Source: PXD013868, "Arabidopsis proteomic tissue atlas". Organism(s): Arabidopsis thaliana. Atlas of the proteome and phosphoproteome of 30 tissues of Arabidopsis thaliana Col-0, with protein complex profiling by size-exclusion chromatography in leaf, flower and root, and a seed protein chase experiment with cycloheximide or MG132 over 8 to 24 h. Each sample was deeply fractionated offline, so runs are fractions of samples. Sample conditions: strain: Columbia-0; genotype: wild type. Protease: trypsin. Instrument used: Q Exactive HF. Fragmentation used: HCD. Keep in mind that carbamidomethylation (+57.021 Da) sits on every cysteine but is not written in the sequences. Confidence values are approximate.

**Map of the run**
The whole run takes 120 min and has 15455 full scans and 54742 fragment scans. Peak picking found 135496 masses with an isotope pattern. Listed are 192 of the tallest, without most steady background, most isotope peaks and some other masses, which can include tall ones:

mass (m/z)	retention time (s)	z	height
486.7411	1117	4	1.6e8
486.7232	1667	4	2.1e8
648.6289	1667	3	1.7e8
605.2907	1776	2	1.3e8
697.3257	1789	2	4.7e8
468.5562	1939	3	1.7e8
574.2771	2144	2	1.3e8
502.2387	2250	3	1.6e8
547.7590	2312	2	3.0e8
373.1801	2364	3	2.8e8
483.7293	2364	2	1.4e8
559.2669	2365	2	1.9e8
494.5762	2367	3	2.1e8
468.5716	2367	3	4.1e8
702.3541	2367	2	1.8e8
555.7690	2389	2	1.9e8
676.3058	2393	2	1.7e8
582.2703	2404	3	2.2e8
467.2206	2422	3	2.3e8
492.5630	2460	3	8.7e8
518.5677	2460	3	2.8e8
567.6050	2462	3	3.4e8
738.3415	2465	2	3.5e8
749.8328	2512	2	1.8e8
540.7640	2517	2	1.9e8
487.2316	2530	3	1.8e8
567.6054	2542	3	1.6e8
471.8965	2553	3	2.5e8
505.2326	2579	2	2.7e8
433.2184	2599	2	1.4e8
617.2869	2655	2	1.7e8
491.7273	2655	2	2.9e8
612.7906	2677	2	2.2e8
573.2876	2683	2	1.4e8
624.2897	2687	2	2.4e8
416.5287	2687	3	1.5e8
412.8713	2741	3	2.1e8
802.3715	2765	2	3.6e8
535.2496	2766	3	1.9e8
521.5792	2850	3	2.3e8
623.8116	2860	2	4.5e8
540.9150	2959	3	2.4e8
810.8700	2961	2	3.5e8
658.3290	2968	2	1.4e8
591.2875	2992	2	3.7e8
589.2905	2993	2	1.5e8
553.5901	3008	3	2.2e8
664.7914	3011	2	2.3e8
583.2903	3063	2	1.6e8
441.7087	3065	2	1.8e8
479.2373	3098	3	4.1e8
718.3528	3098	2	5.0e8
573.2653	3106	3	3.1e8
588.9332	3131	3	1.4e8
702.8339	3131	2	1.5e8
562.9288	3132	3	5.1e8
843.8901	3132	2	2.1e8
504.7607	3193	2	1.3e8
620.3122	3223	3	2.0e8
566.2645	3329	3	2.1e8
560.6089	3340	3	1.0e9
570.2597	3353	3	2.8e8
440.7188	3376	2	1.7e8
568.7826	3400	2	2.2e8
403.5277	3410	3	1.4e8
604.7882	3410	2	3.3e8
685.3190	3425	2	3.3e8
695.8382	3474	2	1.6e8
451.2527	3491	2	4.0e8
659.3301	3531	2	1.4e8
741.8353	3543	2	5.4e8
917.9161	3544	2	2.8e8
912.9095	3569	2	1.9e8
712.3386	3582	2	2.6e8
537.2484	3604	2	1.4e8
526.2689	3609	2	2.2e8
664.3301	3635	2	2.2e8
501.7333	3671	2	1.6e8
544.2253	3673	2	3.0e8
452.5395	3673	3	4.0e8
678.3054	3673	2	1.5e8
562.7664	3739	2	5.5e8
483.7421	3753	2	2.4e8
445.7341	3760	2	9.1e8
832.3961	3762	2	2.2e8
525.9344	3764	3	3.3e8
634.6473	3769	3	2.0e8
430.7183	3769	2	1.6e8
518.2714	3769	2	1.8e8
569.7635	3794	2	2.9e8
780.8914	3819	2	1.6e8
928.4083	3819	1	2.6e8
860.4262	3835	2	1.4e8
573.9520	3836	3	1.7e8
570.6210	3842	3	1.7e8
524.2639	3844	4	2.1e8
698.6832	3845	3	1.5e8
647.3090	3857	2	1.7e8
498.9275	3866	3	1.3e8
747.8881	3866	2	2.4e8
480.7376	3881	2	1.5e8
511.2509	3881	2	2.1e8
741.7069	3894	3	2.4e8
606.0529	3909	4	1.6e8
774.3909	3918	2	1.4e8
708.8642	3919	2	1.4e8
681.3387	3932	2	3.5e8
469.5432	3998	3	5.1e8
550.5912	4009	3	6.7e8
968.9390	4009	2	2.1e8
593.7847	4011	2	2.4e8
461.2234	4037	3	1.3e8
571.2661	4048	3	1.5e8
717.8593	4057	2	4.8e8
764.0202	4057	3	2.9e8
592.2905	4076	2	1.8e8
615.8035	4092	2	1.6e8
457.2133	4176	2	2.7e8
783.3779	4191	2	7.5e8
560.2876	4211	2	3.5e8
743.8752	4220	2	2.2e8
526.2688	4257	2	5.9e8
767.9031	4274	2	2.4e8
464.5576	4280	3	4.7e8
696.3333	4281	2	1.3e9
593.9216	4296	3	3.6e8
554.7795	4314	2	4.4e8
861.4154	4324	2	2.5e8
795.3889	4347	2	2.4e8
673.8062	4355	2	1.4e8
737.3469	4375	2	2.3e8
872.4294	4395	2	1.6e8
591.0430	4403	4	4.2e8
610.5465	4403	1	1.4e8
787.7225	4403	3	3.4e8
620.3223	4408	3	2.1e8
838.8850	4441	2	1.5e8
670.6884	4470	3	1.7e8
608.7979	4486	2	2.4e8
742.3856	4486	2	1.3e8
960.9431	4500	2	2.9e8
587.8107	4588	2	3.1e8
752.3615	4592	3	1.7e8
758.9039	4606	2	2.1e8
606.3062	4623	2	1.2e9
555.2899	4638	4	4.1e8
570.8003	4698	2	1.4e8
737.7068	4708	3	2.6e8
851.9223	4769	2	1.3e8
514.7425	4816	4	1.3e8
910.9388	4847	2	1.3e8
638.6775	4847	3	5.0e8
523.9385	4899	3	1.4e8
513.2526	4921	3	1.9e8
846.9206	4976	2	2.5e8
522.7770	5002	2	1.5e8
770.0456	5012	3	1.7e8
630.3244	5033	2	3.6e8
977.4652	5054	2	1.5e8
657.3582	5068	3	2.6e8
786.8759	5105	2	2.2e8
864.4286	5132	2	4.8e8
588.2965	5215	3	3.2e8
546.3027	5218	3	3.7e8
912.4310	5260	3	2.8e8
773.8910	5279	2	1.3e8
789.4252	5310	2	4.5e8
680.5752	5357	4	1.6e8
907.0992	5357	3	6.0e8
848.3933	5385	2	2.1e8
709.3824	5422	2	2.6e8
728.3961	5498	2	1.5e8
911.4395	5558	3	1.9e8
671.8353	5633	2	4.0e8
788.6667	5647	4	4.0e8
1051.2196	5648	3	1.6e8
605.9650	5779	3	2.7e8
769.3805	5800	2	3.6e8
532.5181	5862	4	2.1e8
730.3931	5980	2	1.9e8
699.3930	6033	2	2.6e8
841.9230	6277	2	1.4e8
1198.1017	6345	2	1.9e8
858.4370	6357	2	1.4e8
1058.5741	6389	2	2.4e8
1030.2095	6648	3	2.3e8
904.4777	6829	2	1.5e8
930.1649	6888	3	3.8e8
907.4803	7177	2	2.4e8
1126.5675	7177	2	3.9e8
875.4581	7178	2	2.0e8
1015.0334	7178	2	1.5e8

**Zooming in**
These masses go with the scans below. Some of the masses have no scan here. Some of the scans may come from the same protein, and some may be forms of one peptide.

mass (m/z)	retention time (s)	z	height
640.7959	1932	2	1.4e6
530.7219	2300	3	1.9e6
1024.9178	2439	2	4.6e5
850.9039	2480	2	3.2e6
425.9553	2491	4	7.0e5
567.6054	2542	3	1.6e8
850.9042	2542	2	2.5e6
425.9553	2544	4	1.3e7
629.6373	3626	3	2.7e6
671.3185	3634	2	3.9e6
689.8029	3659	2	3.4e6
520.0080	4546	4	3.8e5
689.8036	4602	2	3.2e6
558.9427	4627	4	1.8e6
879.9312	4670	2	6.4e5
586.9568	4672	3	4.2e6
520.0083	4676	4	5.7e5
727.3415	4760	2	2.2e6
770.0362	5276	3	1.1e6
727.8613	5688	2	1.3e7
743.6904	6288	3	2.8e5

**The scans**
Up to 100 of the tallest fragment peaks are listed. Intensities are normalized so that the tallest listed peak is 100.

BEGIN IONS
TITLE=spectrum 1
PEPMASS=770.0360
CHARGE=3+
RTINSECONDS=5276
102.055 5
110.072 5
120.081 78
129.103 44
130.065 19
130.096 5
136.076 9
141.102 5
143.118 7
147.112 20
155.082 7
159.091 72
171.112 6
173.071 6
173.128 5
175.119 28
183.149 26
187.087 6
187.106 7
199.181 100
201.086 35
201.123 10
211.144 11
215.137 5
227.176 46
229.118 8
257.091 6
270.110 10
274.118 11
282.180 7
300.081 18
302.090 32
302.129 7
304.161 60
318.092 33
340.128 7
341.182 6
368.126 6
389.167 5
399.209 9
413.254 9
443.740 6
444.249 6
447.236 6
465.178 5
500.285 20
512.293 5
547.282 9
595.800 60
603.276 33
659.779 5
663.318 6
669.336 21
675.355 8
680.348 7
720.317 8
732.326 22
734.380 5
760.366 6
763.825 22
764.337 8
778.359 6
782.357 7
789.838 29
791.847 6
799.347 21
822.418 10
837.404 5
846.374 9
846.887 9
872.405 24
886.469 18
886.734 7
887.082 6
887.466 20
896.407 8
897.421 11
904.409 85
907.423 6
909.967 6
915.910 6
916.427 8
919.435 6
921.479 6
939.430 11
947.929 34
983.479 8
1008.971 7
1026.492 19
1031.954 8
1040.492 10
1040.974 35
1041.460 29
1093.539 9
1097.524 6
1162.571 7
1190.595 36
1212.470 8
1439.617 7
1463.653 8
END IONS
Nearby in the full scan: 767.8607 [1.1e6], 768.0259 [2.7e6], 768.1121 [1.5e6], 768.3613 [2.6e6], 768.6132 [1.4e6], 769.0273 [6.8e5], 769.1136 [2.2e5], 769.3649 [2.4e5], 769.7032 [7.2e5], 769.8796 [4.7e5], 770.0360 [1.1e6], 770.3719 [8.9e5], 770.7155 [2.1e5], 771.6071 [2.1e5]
Sequence: LIWSPLASGGLGGSSM[Oxidation]DDKDER selected as M+1 0.99
Protein: Pleckstrin homology (PH) domain-containing protein (DL4605C, F4JNE2)
Fragment ions:
199.181	a2
904.409	y18(2+)
159.091	Imm-W
304.161	y2
227.176	b2
1040.974	y20(2+)
947.929	y19(2+)
175.119	y1
872.405	y18-CH4SO(2+)
763.825	y15(2+)
799.347	y16(2+)
500.285	b4
939.430	y19-NH3(2+)
413.254	b3
846.887	y17-H2O(2+)
547.282	y4
1031.954	y20-H2O(2+)
720.317	y14(2+)
1212.470	y11
282.180	int. PLA
1439.617	y14
1008.971	y20-CH4SO(2+)
1097.524	y21(2+)
102.055	Imm-E
389.167	y6(2+)

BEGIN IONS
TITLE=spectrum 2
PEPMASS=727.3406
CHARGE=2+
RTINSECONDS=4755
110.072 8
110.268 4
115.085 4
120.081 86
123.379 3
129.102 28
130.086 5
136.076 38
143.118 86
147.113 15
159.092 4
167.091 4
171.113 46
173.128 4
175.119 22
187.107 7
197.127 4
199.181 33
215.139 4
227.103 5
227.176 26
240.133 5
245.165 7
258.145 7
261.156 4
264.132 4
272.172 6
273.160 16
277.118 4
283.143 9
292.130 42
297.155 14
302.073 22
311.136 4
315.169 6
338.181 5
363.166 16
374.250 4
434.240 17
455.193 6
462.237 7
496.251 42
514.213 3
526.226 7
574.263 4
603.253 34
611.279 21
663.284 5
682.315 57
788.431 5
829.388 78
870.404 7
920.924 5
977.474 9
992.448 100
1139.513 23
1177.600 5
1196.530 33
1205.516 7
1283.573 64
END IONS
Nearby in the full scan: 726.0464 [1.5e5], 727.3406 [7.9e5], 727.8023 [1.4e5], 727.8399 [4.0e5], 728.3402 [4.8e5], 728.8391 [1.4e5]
Sequence: AVSGFYFADSAYR 0.99
Protein: non-specific serine/threonine protein kinase (At4g23050, A0A654FRY9)
Fragment ions:
992.448	y8
143.118	a2
120.081	Imm-F
829.388	y7
1283.573	y11
682.315	y6
171.113	b2
496.251	y4
292.130	int. SGF
136.076	Imm-Y
1196.530	y10
1139.513	y9
175.119	y1
611.279	y5
434.240	a5
297.155	b4-H2O
283.143	int. FY-CO
187.107	int. VS
462.237	b5
258.145	b3
455.193	int. SGFY
315.169	b4
240.133	b3-H2O
338.181	y2
311.136	int. FY

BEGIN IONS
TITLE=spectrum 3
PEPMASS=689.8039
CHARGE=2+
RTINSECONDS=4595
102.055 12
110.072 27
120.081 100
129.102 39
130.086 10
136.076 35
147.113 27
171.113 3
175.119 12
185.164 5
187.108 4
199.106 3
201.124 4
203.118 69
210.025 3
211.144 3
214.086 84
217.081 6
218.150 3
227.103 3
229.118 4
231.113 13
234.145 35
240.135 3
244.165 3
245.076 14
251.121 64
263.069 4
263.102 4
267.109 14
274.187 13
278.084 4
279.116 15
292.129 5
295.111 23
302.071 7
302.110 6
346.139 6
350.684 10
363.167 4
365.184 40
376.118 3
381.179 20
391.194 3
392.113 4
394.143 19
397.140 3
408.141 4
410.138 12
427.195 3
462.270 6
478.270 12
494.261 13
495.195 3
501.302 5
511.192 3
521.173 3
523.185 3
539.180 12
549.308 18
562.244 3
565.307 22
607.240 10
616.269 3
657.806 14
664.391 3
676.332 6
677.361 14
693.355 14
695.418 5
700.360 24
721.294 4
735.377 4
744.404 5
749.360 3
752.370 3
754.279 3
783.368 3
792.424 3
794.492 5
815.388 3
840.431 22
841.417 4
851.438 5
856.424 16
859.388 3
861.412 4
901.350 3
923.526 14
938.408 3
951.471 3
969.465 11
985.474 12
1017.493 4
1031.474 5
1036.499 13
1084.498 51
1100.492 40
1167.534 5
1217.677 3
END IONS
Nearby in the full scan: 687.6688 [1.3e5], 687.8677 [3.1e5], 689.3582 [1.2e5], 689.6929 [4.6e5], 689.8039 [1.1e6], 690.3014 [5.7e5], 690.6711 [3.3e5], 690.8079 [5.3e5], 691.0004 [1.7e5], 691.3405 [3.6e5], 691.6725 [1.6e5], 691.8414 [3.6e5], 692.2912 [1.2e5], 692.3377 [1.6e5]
Sequence: FM[Oxidation]DEYQAIMSK 0.95
Protein: Selenoprotein O (AXX17_At5g12450, A0A178U9F5)
Fragment ions:
120.081	Imm-F
1084.498	y9
365.184	y3
129.102	y1-H2O
234.145	y2
136.076	Imm-Y
147.113	y1
295.111	b2
840.431	y7
549.308	y5
677.361	y6
657.806	p-CH4SO(2+)
231.113	b2-CH4SO
478.270	y4
102.055	Imm-E
410.138	b3
539.180	b4
969.465	y8
130.086	y1-NH3
346.139	b3-CH4SO
1167.534	y10-CH4SO
363.167	int. YQA
408.141	int. DEY
392.113	int. M[Oxidation]DE
521.173	b4-H2O
616.269	y10(2+)

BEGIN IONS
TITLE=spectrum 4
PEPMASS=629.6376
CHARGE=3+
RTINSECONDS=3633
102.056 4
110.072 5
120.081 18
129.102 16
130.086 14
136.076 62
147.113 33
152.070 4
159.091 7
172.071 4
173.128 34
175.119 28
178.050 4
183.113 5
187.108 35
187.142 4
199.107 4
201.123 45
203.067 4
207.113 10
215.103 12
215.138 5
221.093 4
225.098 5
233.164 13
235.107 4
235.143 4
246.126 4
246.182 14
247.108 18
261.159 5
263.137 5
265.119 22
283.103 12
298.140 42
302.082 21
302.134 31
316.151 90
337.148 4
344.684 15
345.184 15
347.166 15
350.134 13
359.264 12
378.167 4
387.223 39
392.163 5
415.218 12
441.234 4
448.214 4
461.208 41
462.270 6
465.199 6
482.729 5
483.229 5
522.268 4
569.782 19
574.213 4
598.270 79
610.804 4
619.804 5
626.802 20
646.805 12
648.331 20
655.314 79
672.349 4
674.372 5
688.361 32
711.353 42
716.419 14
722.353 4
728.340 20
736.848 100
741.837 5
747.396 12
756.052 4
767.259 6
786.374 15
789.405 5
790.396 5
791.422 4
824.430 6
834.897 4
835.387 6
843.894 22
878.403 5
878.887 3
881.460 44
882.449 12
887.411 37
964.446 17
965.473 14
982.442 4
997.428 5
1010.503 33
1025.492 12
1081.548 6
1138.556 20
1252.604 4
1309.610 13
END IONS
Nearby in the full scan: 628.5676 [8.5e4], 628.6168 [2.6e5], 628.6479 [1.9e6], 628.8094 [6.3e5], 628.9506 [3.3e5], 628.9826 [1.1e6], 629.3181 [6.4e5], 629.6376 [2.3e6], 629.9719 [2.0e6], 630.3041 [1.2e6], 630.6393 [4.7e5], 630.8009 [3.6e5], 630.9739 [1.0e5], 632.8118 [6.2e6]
Sequence: ISDVYGNGAEGLIHNGDR 0.99
Protein: non-specific serine/threonine protein kinase (At4g23050, A0A654FRY9)
Fragment ions:
736.848	y14(2+)
316.151	b3
655.314	y13(2+)
598.270	y5
136.076	Imm-Y
201.123	b2
881.460	y8
298.140	b3-H2O
711.353	y6
461.208	y4
387.223	a4
887.411	y17(2+)
187.108	int. DV-CO
173.128	a2
1010.503	y9
302.134	int. SDV
175.119	y1
843.894	y16(2+)
728.340	y14-NH3(2+)
626.802	y12(2+)
1138.556	y11
569.782	y11(2+)
786.374	y15(2+)
347.166	y3
646.805	y13-NH3(2+)
415.218	b4
215.103	int. DV
824.430	y7
835.387	y16-NH3(2+)
1081.548	y10
465.199	int. SDVY
878.403	y17-H2O(2+)
110.072	Imm-H
183.113	b2-H2O
263.137	int. VY
102.056	Imm-E
203.067	int. SD
834.897	y16-H2O(2+)
378.167	int. DVY
1252.604	y12
441.234	y8(2+)
235.143	int. VY-CO
172.071	int. GN
221.093	int. YG
Likely interfering peptide: AYDYVSISDAR (2+), giving b2 235.107, b3 350.134, y4 448.214, y6 648.331, y7 747.396, y9 1025.492

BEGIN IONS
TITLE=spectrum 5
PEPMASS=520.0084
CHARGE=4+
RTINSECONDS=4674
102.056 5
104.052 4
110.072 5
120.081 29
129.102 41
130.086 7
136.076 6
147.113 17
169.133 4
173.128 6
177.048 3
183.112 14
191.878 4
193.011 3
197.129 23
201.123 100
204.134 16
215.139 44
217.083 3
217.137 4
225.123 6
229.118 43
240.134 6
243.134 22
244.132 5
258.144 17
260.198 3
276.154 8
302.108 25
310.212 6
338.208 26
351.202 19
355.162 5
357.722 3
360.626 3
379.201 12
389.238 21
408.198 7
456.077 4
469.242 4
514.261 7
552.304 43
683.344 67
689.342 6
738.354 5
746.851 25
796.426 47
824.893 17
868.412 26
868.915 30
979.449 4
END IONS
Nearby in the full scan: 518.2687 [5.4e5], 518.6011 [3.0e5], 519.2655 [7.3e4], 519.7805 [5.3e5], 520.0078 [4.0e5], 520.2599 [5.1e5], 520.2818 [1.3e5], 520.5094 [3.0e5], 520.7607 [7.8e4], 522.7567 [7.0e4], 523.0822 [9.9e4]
Sequence: IDISGVN[Deamidated]TEKFDDKYFGK 0.98
Protein: Large ribosomal subunit protein eL6z (RPL6A, Q9FZ76)
Fragment ions:
201.123	a2
229.118	b2
129.102	y1-H2O
868.915	y15(2+)+i
120.081	Imm-F
868.412	y15(2+)
746.851	y12(2+)
351.202	y3
824.893	y14(2+)
258.144	int. ISG
147.113	y1
204.134	y2
379.201	y6(2+)
514.261	y4
130.086	y1-NH3
689.342	y11(2+)
136.076	Imm-Y
240.134	int. ISG-H2O
102.056	Imm-E

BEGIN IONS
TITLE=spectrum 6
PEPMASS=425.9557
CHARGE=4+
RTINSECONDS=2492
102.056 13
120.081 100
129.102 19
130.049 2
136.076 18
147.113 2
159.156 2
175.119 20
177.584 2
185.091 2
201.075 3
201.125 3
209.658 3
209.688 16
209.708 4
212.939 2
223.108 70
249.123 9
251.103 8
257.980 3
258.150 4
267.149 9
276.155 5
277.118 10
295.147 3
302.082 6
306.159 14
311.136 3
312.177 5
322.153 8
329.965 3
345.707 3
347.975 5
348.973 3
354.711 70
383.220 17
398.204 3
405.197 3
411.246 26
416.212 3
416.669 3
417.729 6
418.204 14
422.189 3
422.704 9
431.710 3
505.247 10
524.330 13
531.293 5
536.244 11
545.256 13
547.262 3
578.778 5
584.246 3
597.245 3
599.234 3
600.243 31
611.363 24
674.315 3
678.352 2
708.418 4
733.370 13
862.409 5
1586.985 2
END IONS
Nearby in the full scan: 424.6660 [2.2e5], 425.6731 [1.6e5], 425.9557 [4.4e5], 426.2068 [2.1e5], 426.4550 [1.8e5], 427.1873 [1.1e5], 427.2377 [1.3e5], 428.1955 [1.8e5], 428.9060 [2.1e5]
Sequence: KTEGEFFEAEKEEK 0.99
Protein: Large ribosomal subunit protein eL6z (RPL6A, Q9FZ76) (or a close relative)
Fragment ions:
120.081	Imm-F
129.102	y1-H2O
733.370	y6
102.056	Imm-E
545.256	b5
505.247	y8(2+)
267.149	y4(2+)
422.704	y7-H2O(2+)
276.155	y2
578.778	y9(2+)
862.409	y7
405.197	y3
416.212	b4
398.204	b4-H2O
674.315	b6-H2O
431.710	y7(2+)
147.113	y1

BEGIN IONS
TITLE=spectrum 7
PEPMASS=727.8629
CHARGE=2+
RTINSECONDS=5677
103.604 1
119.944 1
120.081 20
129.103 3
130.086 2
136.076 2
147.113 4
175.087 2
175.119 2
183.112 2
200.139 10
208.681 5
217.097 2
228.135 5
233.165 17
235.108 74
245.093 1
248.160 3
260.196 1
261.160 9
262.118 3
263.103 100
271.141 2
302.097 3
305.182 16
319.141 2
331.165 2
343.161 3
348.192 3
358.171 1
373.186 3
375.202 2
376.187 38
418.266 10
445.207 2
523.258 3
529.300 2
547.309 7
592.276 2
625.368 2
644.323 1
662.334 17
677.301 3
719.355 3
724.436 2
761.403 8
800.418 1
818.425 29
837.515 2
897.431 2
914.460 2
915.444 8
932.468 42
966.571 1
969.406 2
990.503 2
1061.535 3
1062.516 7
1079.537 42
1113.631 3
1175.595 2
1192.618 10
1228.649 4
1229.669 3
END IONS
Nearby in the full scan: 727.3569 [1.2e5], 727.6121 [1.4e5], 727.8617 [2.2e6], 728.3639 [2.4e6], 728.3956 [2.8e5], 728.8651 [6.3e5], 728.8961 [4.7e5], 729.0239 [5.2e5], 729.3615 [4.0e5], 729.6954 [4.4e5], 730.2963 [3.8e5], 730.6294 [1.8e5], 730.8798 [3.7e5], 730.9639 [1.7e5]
Sequence: DFLFNGVDELGTK 0.99
Protein: Phytochromobilin:ferredoxin oxidoreductase, chloroplastic (HY2, Q9SR43)
Fragment ions:
263.103	b2
235.108	a2
932.468	y9
1079.537	y10
376.187	b3
818.425	y8
120.081	Imm-F
662.334	y6
233.165	int. FL-CO
305.182	y3
418.266	y4
1192.618	y11
261.160	int. FL
915.444	y9-NH3
761.403	y7
1062.516	y10-NH3
547.309	y5
147.113	y1
129.103	y1-H2O
719.355	p-NH3(2+)
262.118	int. FN
523.258	b4
348.192	a3
248.160	y2
1061.535	y10-H2O
914.460	y9-H2O
130.086	y1-NH3
529.300	y5-H2O
1175.595	y11-NH3
271.141	int. NGV
375.202	int. LFN
319.141	int. FNG
644.323	y6-H2O
800.418	y8-H2O
245.093	b2-H2O

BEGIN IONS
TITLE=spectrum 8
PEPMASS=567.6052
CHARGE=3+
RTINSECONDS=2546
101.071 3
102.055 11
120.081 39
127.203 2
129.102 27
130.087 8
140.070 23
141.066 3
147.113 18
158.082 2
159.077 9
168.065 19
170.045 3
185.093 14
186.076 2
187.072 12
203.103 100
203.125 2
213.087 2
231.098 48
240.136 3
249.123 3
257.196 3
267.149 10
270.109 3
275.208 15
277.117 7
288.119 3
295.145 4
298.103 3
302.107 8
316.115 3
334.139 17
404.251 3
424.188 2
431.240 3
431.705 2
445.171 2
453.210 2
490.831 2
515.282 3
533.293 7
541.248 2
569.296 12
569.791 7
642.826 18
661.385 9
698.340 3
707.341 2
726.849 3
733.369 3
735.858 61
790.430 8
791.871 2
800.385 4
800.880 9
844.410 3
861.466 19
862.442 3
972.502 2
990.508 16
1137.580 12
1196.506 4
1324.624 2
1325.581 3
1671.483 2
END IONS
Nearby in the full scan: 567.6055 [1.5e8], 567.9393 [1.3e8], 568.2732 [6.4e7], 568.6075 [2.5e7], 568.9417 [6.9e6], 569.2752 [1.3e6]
Sequence: TEGEFFEAEKEEKK 0.99
Protein: Large ribosomal subunit protein eL6z (RPL6A, Q9FZ76) (or a close relative)
Fragment ions:
203.103	a2
735.858	y12(2+)
231.098	b2
120.081	Imm-F
129.102	y1-H2O
861.466	y7
642.826	y10(2+)
147.113	y1
334.139	int. GEF
990.508	y8
275.208	y2
1137.580	y9
569.296	y9(2+)
187.072	int. EG
102.055	Imm-E
267.149	y4(2+)
159.077	int. EG-CO
661.385	y5
130.087	y1-NH3
790.430	y6
533.293	y4
277.117	int. EF
295.145	int. FF
800.385	y13(2+)
515.282	y4-H2O
288.119	b3
249.123	int. EF-CO
698.340	y11-H2O(2+)
298.103	int. EGE-H2O
726.849	y12-H2O(2+)
404.251	y3
316.115	int. EGE
257.196	y2-H2O
270.109	b3-H2O
431.240	y7(2+)
424.188	int. EFF
213.087	b2-H2O
791.871	y13-NH3(2+)
707.341	y11(2+)
972.502	y8-H2O

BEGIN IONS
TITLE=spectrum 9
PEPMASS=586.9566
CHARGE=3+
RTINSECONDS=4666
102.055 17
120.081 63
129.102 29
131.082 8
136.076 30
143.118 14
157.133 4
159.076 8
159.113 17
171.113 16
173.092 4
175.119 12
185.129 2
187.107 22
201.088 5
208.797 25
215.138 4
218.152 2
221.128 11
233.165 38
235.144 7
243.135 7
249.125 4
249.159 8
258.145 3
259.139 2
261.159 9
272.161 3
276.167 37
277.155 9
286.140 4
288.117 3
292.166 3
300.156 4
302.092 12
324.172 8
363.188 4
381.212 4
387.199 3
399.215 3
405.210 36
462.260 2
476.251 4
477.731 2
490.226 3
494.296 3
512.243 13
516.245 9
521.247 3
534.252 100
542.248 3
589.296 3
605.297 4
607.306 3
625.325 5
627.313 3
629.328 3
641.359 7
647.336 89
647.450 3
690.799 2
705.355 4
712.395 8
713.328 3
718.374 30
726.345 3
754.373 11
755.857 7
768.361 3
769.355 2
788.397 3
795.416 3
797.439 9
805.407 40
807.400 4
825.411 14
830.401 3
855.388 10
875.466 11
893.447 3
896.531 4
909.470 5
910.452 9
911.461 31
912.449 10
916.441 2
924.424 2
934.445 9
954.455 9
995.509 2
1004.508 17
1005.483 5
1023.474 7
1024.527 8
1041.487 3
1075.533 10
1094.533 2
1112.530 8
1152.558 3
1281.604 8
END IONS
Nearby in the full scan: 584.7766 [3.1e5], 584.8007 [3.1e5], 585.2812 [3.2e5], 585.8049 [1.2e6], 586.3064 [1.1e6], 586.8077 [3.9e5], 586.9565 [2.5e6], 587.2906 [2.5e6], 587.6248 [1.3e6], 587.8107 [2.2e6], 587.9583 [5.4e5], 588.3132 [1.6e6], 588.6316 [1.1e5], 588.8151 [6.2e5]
Sequence: VSYKEFAESALEETR 0.99
Protein: Phytochromobilin:ferredoxin oxidoreductase, chloroplastic (HY2, Q9SR43)
Fragment ions:
534.252	y4
647.336	y5
120.081	Imm-F
805.407	y7
276.167	y2
405.210	y3
136.076	Imm-Y
718.374	y6
187.107	b2
102.055	Imm-E
159.113	a2
825.411	b7
512.243	b9-H2O(2+)
175.119	y1
754.373	b6
516.245	y4-H2O
934.445	y8
954.455	b8
131.082	int. SA-CO
324.172	y5(2+)
1281.604	y11
1112.530	b10
159.076	int. SA
1023.474	b9-H2O
243.135	int. LE
1005.483	y9
201.088	int. AE
215.138	int. LE-CO
476.251	int. KEFA
157.133	int. AL-CO
807.400	b7-H2O
705.355	y12(2+)
173.092	int. AE-CO
1152.558	y10
258.145	int. KE
387.199	y3-H2O
830.401	y14(2+)
521.247	b9(2+)
1041.487	b9
589.296	b5-H2O
292.166	int. YK
272.161	int. SAL
607.306	b5
288.117	int. AES
629.328	y5-H2O
259.139	y2-NH3
185.129	int. AL
916.441	y8-H2O
477.731	b8(2+)

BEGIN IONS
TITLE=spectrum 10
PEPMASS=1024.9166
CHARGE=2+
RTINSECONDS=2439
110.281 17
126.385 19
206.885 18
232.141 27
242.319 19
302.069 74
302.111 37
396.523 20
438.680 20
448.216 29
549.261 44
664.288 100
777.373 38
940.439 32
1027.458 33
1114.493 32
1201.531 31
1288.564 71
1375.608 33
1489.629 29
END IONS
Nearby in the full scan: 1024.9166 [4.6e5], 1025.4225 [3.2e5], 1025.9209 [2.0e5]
Sequence: ESDNNNSSSSSYLDTTDGR 0.99
Protein: Protein LNK4 (LNK4, Q9FL48)
Fragment ions:
664.288	y6
1288.564	y12
549.261	y5
777.373	y7
1027.458	y9
1375.608	y13
940.439	y8
1114.493	y10
1201.531	y11
448.216	y4
1489.629	y14
232.141	y2

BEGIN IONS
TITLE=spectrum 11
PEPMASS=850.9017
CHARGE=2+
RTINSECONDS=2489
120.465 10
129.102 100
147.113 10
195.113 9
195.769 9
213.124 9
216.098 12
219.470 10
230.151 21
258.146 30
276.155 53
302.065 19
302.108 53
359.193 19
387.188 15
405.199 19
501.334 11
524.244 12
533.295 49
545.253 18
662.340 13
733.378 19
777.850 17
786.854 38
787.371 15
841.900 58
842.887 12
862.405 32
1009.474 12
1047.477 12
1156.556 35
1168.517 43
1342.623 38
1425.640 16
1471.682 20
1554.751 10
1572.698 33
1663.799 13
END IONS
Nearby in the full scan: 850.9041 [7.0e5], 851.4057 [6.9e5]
The same neutral mass as scan 6, in a different charge state and at about the same time. Recurring here: scan 6's b5, y1, y2, y3, y6 and y7.
Sequence: KTEGEFFEAEKEEK 0.99
Protein: Large ribosomal subunit protein eL6z (RPL6A, Q9FZ76) (or a close relative)
Fragment ions:
129.102	y1-H2O
841.900	p-H2O(2+)
276.155	y2
533.295	y4
1168.517	b10
1342.623	y11
786.854	y13(2+)
1156.556	y9
1572.698	y13
862.405	y7
258.146	y2-H2O
230.151	b2
1471.682	y12
733.378	y6
405.199	y3
359.193	b3
545.253	b5
777.850	b13(2+)
1425.640	b12
387.188	y3-H2O
662.340	y5
1009.474	y8
147.113	y1
213.124	b2-NH3

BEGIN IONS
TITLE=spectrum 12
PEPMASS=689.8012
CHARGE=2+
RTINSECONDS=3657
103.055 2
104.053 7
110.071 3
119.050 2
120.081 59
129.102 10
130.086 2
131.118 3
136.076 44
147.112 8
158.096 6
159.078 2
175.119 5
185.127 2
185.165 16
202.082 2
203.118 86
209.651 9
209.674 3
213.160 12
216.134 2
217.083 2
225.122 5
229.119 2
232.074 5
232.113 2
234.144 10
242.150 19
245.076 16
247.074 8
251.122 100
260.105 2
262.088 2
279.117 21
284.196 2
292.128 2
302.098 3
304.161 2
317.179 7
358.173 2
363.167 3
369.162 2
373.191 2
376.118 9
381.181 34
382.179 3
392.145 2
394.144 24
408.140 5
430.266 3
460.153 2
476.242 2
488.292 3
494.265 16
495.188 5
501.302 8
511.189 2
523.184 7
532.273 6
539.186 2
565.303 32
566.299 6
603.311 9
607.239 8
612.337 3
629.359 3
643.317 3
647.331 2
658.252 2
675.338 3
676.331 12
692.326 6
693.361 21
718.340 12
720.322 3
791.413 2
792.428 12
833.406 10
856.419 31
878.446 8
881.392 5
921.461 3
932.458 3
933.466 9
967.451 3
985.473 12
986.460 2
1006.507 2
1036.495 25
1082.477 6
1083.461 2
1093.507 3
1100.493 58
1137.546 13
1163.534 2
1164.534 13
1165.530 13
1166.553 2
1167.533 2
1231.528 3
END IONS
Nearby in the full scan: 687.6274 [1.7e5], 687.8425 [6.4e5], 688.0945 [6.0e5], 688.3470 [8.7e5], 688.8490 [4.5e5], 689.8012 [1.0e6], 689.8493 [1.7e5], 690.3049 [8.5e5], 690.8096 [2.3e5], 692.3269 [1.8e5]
Sequence: FMDEYQAIM[Oxidation]SK 0.99
Protein: Selenoprotein O (AXX17_At5g12450, A0A178U9F5)
Fragment ions:
251.122	a2
120.081	Imm-F
1100.493	y9
136.076	Imm-Y
381.181	y3
565.303	y5
856.419	y7
1036.495	y9-CH4SO
394.144	b3
693.361	y6
279.117	b2
245.076	int. DE
494.265	y4
985.473	y8
792.428	y7-CH4SO
676.331	y6-NH3
234.144	y2
129.102	y1-H2O
376.118	int. MDE
501.302	y5-CH4SO
247.074	int. MD
147.112	y1
523.184	b4
317.179	y3-CH4SO
104.053	Imm-M
1082.477	y9-H2O
408.140	int. DEY
495.188	a4
430.266	y4-CH4SO
363.167	y3-H2O
1231.528	y10
629.359	y6-CH4SO
675.338	y6-H2O
967.451	y8-H2O
1083.461	y9-NH3
292.128	int. YQ
130.086	y1-NH3
217.083	int. DE-CO
1167.533	y10-CH4SO
185.127	int. AI
216.134	y2-H2O

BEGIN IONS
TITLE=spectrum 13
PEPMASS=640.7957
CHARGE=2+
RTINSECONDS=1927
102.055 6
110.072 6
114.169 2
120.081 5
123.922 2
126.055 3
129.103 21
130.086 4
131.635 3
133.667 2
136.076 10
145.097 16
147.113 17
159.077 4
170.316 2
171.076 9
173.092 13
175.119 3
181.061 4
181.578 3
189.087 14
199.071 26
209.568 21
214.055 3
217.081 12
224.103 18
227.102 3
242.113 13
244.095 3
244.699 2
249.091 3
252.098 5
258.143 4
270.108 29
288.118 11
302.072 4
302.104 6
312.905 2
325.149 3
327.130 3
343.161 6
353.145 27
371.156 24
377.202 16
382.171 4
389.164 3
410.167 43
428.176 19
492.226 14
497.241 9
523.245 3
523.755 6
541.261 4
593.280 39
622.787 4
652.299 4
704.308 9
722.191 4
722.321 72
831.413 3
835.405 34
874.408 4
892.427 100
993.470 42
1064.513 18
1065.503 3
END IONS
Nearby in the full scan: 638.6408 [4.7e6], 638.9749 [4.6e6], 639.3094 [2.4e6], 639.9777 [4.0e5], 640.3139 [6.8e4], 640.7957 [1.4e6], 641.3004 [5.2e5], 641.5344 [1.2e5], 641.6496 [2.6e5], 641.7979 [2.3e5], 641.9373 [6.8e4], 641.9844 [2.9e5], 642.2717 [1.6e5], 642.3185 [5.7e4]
Sequence: ESATGLETDTEK 0.99
Protein: non-specific serine/threonine protein kinase (At4g23050, A0A654FRY9)
Fragment ions:
892.427	y8
722.321	y6
993.470	y9
593.280	y5
835.405	y7
270.108	b3-H2O
353.145	y6-NH3(2+)
199.071	b2-H2O
371.156	b4-H2O
129.103	y1-H2O
428.176	b5-H2O
1064.513	y10
147.113	y1
145.097	int. AT-CO
377.202	y3
492.226	y4
189.087	a2
173.092	int. AT
217.081	b2
288.118	b3
497.241	y9(2+)
704.308	y6-H2O
523.755	y10-H2O(2+)
102.055	a1
541.261	b6-H2O
159.077	int. SA
130.086	y1-NH3
874.408	y8-H2O
258.143	y2-H2O
389.164	b4

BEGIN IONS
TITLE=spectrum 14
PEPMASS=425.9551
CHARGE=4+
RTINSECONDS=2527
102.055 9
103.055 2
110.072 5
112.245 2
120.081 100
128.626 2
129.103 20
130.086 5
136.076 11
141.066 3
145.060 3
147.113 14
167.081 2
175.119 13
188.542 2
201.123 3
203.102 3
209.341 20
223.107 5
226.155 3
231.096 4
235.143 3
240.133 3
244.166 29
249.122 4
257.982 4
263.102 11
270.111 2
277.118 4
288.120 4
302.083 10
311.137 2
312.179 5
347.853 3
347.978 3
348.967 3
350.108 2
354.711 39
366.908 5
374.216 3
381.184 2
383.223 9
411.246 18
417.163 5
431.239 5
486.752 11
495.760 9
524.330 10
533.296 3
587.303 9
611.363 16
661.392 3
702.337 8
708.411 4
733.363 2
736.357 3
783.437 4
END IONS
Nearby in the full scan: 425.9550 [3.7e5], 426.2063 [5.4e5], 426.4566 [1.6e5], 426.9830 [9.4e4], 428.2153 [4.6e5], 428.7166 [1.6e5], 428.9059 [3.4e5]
Same neutral mass as scan 8, in a different charge state and at about the same time. Recurring here: that scan's b2, b3, y1, y4, y5 and y7(2+).
Sequence: TEGEFFEAEKEEKK 0.99
Protein: Large ribosomal subunit protein eL6z (RPL6A, Q9FZ76) (or a close relative)
Fragment ions:
120.081	Imm-F
129.103	y1-H2O
147.113	y1
486.752	y8-H2O(2+)
102.055	Imm-E
495.760	y8(2+)
417.163	b4
431.239	y7(2+)
130.086	y1-NH3
231.096	b2
288.120	b3
203.102	a2
661.392	y5
533.296	y4
270.111	b3-H2O

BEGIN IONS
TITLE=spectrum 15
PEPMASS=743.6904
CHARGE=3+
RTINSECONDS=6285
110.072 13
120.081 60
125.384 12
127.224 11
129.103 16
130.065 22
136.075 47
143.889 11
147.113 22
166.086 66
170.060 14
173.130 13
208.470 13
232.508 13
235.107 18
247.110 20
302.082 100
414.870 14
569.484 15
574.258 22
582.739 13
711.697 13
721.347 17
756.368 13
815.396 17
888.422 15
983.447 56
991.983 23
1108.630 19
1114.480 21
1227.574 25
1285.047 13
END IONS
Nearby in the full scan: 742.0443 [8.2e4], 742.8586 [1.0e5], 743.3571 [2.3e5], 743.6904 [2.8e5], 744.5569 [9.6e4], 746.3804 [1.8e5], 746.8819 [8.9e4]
Sequence: VM[Oxidation]EDVNALILMFDSEDSRK selected as M+1 0.85
Protein: Pleckstrin homology (PH) domain-containing protein (DL4605C, F4JNE2)
Fragment ions:
120.081	Imm-F
983.447	y8
1227.574	y10
147.113	y1
1114.480	y9
247.110	b2
721.347	y6
129.103	y1-H2O
888.422	b8

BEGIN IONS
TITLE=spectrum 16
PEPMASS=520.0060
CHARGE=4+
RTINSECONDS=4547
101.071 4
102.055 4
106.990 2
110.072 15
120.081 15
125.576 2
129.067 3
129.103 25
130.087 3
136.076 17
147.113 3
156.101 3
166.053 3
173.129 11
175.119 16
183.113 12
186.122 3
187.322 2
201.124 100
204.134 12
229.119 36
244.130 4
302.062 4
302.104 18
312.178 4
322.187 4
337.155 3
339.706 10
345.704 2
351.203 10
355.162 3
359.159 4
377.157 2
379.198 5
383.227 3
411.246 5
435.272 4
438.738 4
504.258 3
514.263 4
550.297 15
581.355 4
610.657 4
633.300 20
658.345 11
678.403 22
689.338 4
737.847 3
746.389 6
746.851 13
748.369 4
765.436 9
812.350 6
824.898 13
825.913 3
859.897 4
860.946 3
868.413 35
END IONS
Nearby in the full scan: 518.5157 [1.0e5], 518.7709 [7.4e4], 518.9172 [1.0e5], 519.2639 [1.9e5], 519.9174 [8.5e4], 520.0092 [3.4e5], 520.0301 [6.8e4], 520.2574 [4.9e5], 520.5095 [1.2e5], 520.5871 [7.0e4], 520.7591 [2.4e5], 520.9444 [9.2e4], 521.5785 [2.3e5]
The same precursor as scan 5, but 2 min earlier. Recurring here: scan 5's y2, y3, y4, y6(2+), y11(2+), y12(2+), y14(2+) and y15(2+).
Sequence: IDISGVN[Deamidated]TEKFDDKYFGK 0.98
Protein: Large ribosomal subunit protein eL6z (RPL6A, Q9FZ76)
Fragment ions:
201.124	a2
229.119	b2
868.413	y15(2+)
129.103	y1-H2O
136.076	Imm-Y
120.081	Imm-F
746.851	y12(2+)
824.898	y14(2+)
204.134	y2
351.203	y3
379.198	y6(2+)
689.338	y11(2+)
514.263	y4
102.055	Imm-E
859.897	y15-NH3(2+)
244.130	int. DK
147.113	y1
130.087	y1-NH3
737.847	y12-H2O(2+)
186.122	y2-H2O

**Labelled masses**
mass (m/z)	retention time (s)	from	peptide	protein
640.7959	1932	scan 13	ESATGLETDTEK	non-specific serine/threonine protein kinase (A0A654FRY9)
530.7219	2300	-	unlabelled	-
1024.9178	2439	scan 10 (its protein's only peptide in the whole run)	ESDNNNSSSSSYLDTTDGR	LNK4 (rests on one peptide)
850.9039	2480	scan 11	KTEGEFFEAEKEEK	RPL6A (or a close relative)
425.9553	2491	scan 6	KTEGEFFEAEKEEK	RPL6A (or a close relative)
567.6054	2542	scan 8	TEGEFFEAEKEEKK	RPL6A (or a close relative)
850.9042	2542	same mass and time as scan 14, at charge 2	TEGEFFEAEKEEKK	RPL6A (or a close relative)
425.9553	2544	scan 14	TEGEFFEAEKEEKK	RPL6A (or a close relative)
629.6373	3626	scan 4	ISDVYGNGAEGLIHNGDR	non-specific serine/threonine protein kinase (A0A654FRY9)
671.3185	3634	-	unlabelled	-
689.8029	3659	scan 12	FMDEYQAIM[Oxidation]SK	Selenoprotein O (A0A178U9F5)
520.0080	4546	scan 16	IDISGVN[Deamidated]TEKFDDKYFGK	RPL6A
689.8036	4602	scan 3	FM[Oxidation]DEYQAIMSK	Selenoprotein O (A0A178U9F5)
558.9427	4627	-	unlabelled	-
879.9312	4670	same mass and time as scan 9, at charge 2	VSYKEFAESALEETR	HY2
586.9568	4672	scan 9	VSYKEFAESALEETR	HY2
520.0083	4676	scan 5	IDISGVN[Deamidated]TEKFDDKYFGK	RPL6A
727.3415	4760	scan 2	AVSGFYFADSAYR	non-specific serine/threonine protein kinase (A0A654FRY9)
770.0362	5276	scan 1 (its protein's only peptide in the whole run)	LIWSPLASGGLGGSSM[Oxidation]DDKDER selected as M+1	Pleckstrin homology (PH) domain-containing protein (F4JNE2) (rests on one peptide)
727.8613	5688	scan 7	DFLFNGVDELGTK	HY2
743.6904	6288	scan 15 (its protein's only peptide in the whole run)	VM[Oxidation]EDVNALILMFDSEDSRK selected as M+1	Pleckstrin homology (PH) domain-containing protein (F4JNE2) (rests on one peptide)

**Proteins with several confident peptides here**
- Scans 1 and 15: 2 peptides of Pleckstrin homology (PH) domain-containing protein (DL4605C, F4JNE2). These scans cover residues 880-898 and 2058-2079 of its 4219 residues.
- Scans 2, 4 and 13: 3 peptides of non-specific serine/threonine protein kinase (At4g23050, A0A654FRY9). These scans cover residues 46-57, 81-93 and 368-385 of its 736 residues.
- Scans 5, 6, 8, 11, 14 and 16: 3 peptides of Large ribosomal subunit protein eL6z (RPL6A, Q9FZ76). These scans cover residues 146-163 and 171-185 of its 233 residues. 2 of the peptides could also come from a close relative.
- Scans 7 and 9: 2 peptides of Phytochromobilin:ferredoxin oxidoreductase, chloroplastic (HY2, Q9SR43). These scans cover residues 49-63 and 277-289 of its 329 residues.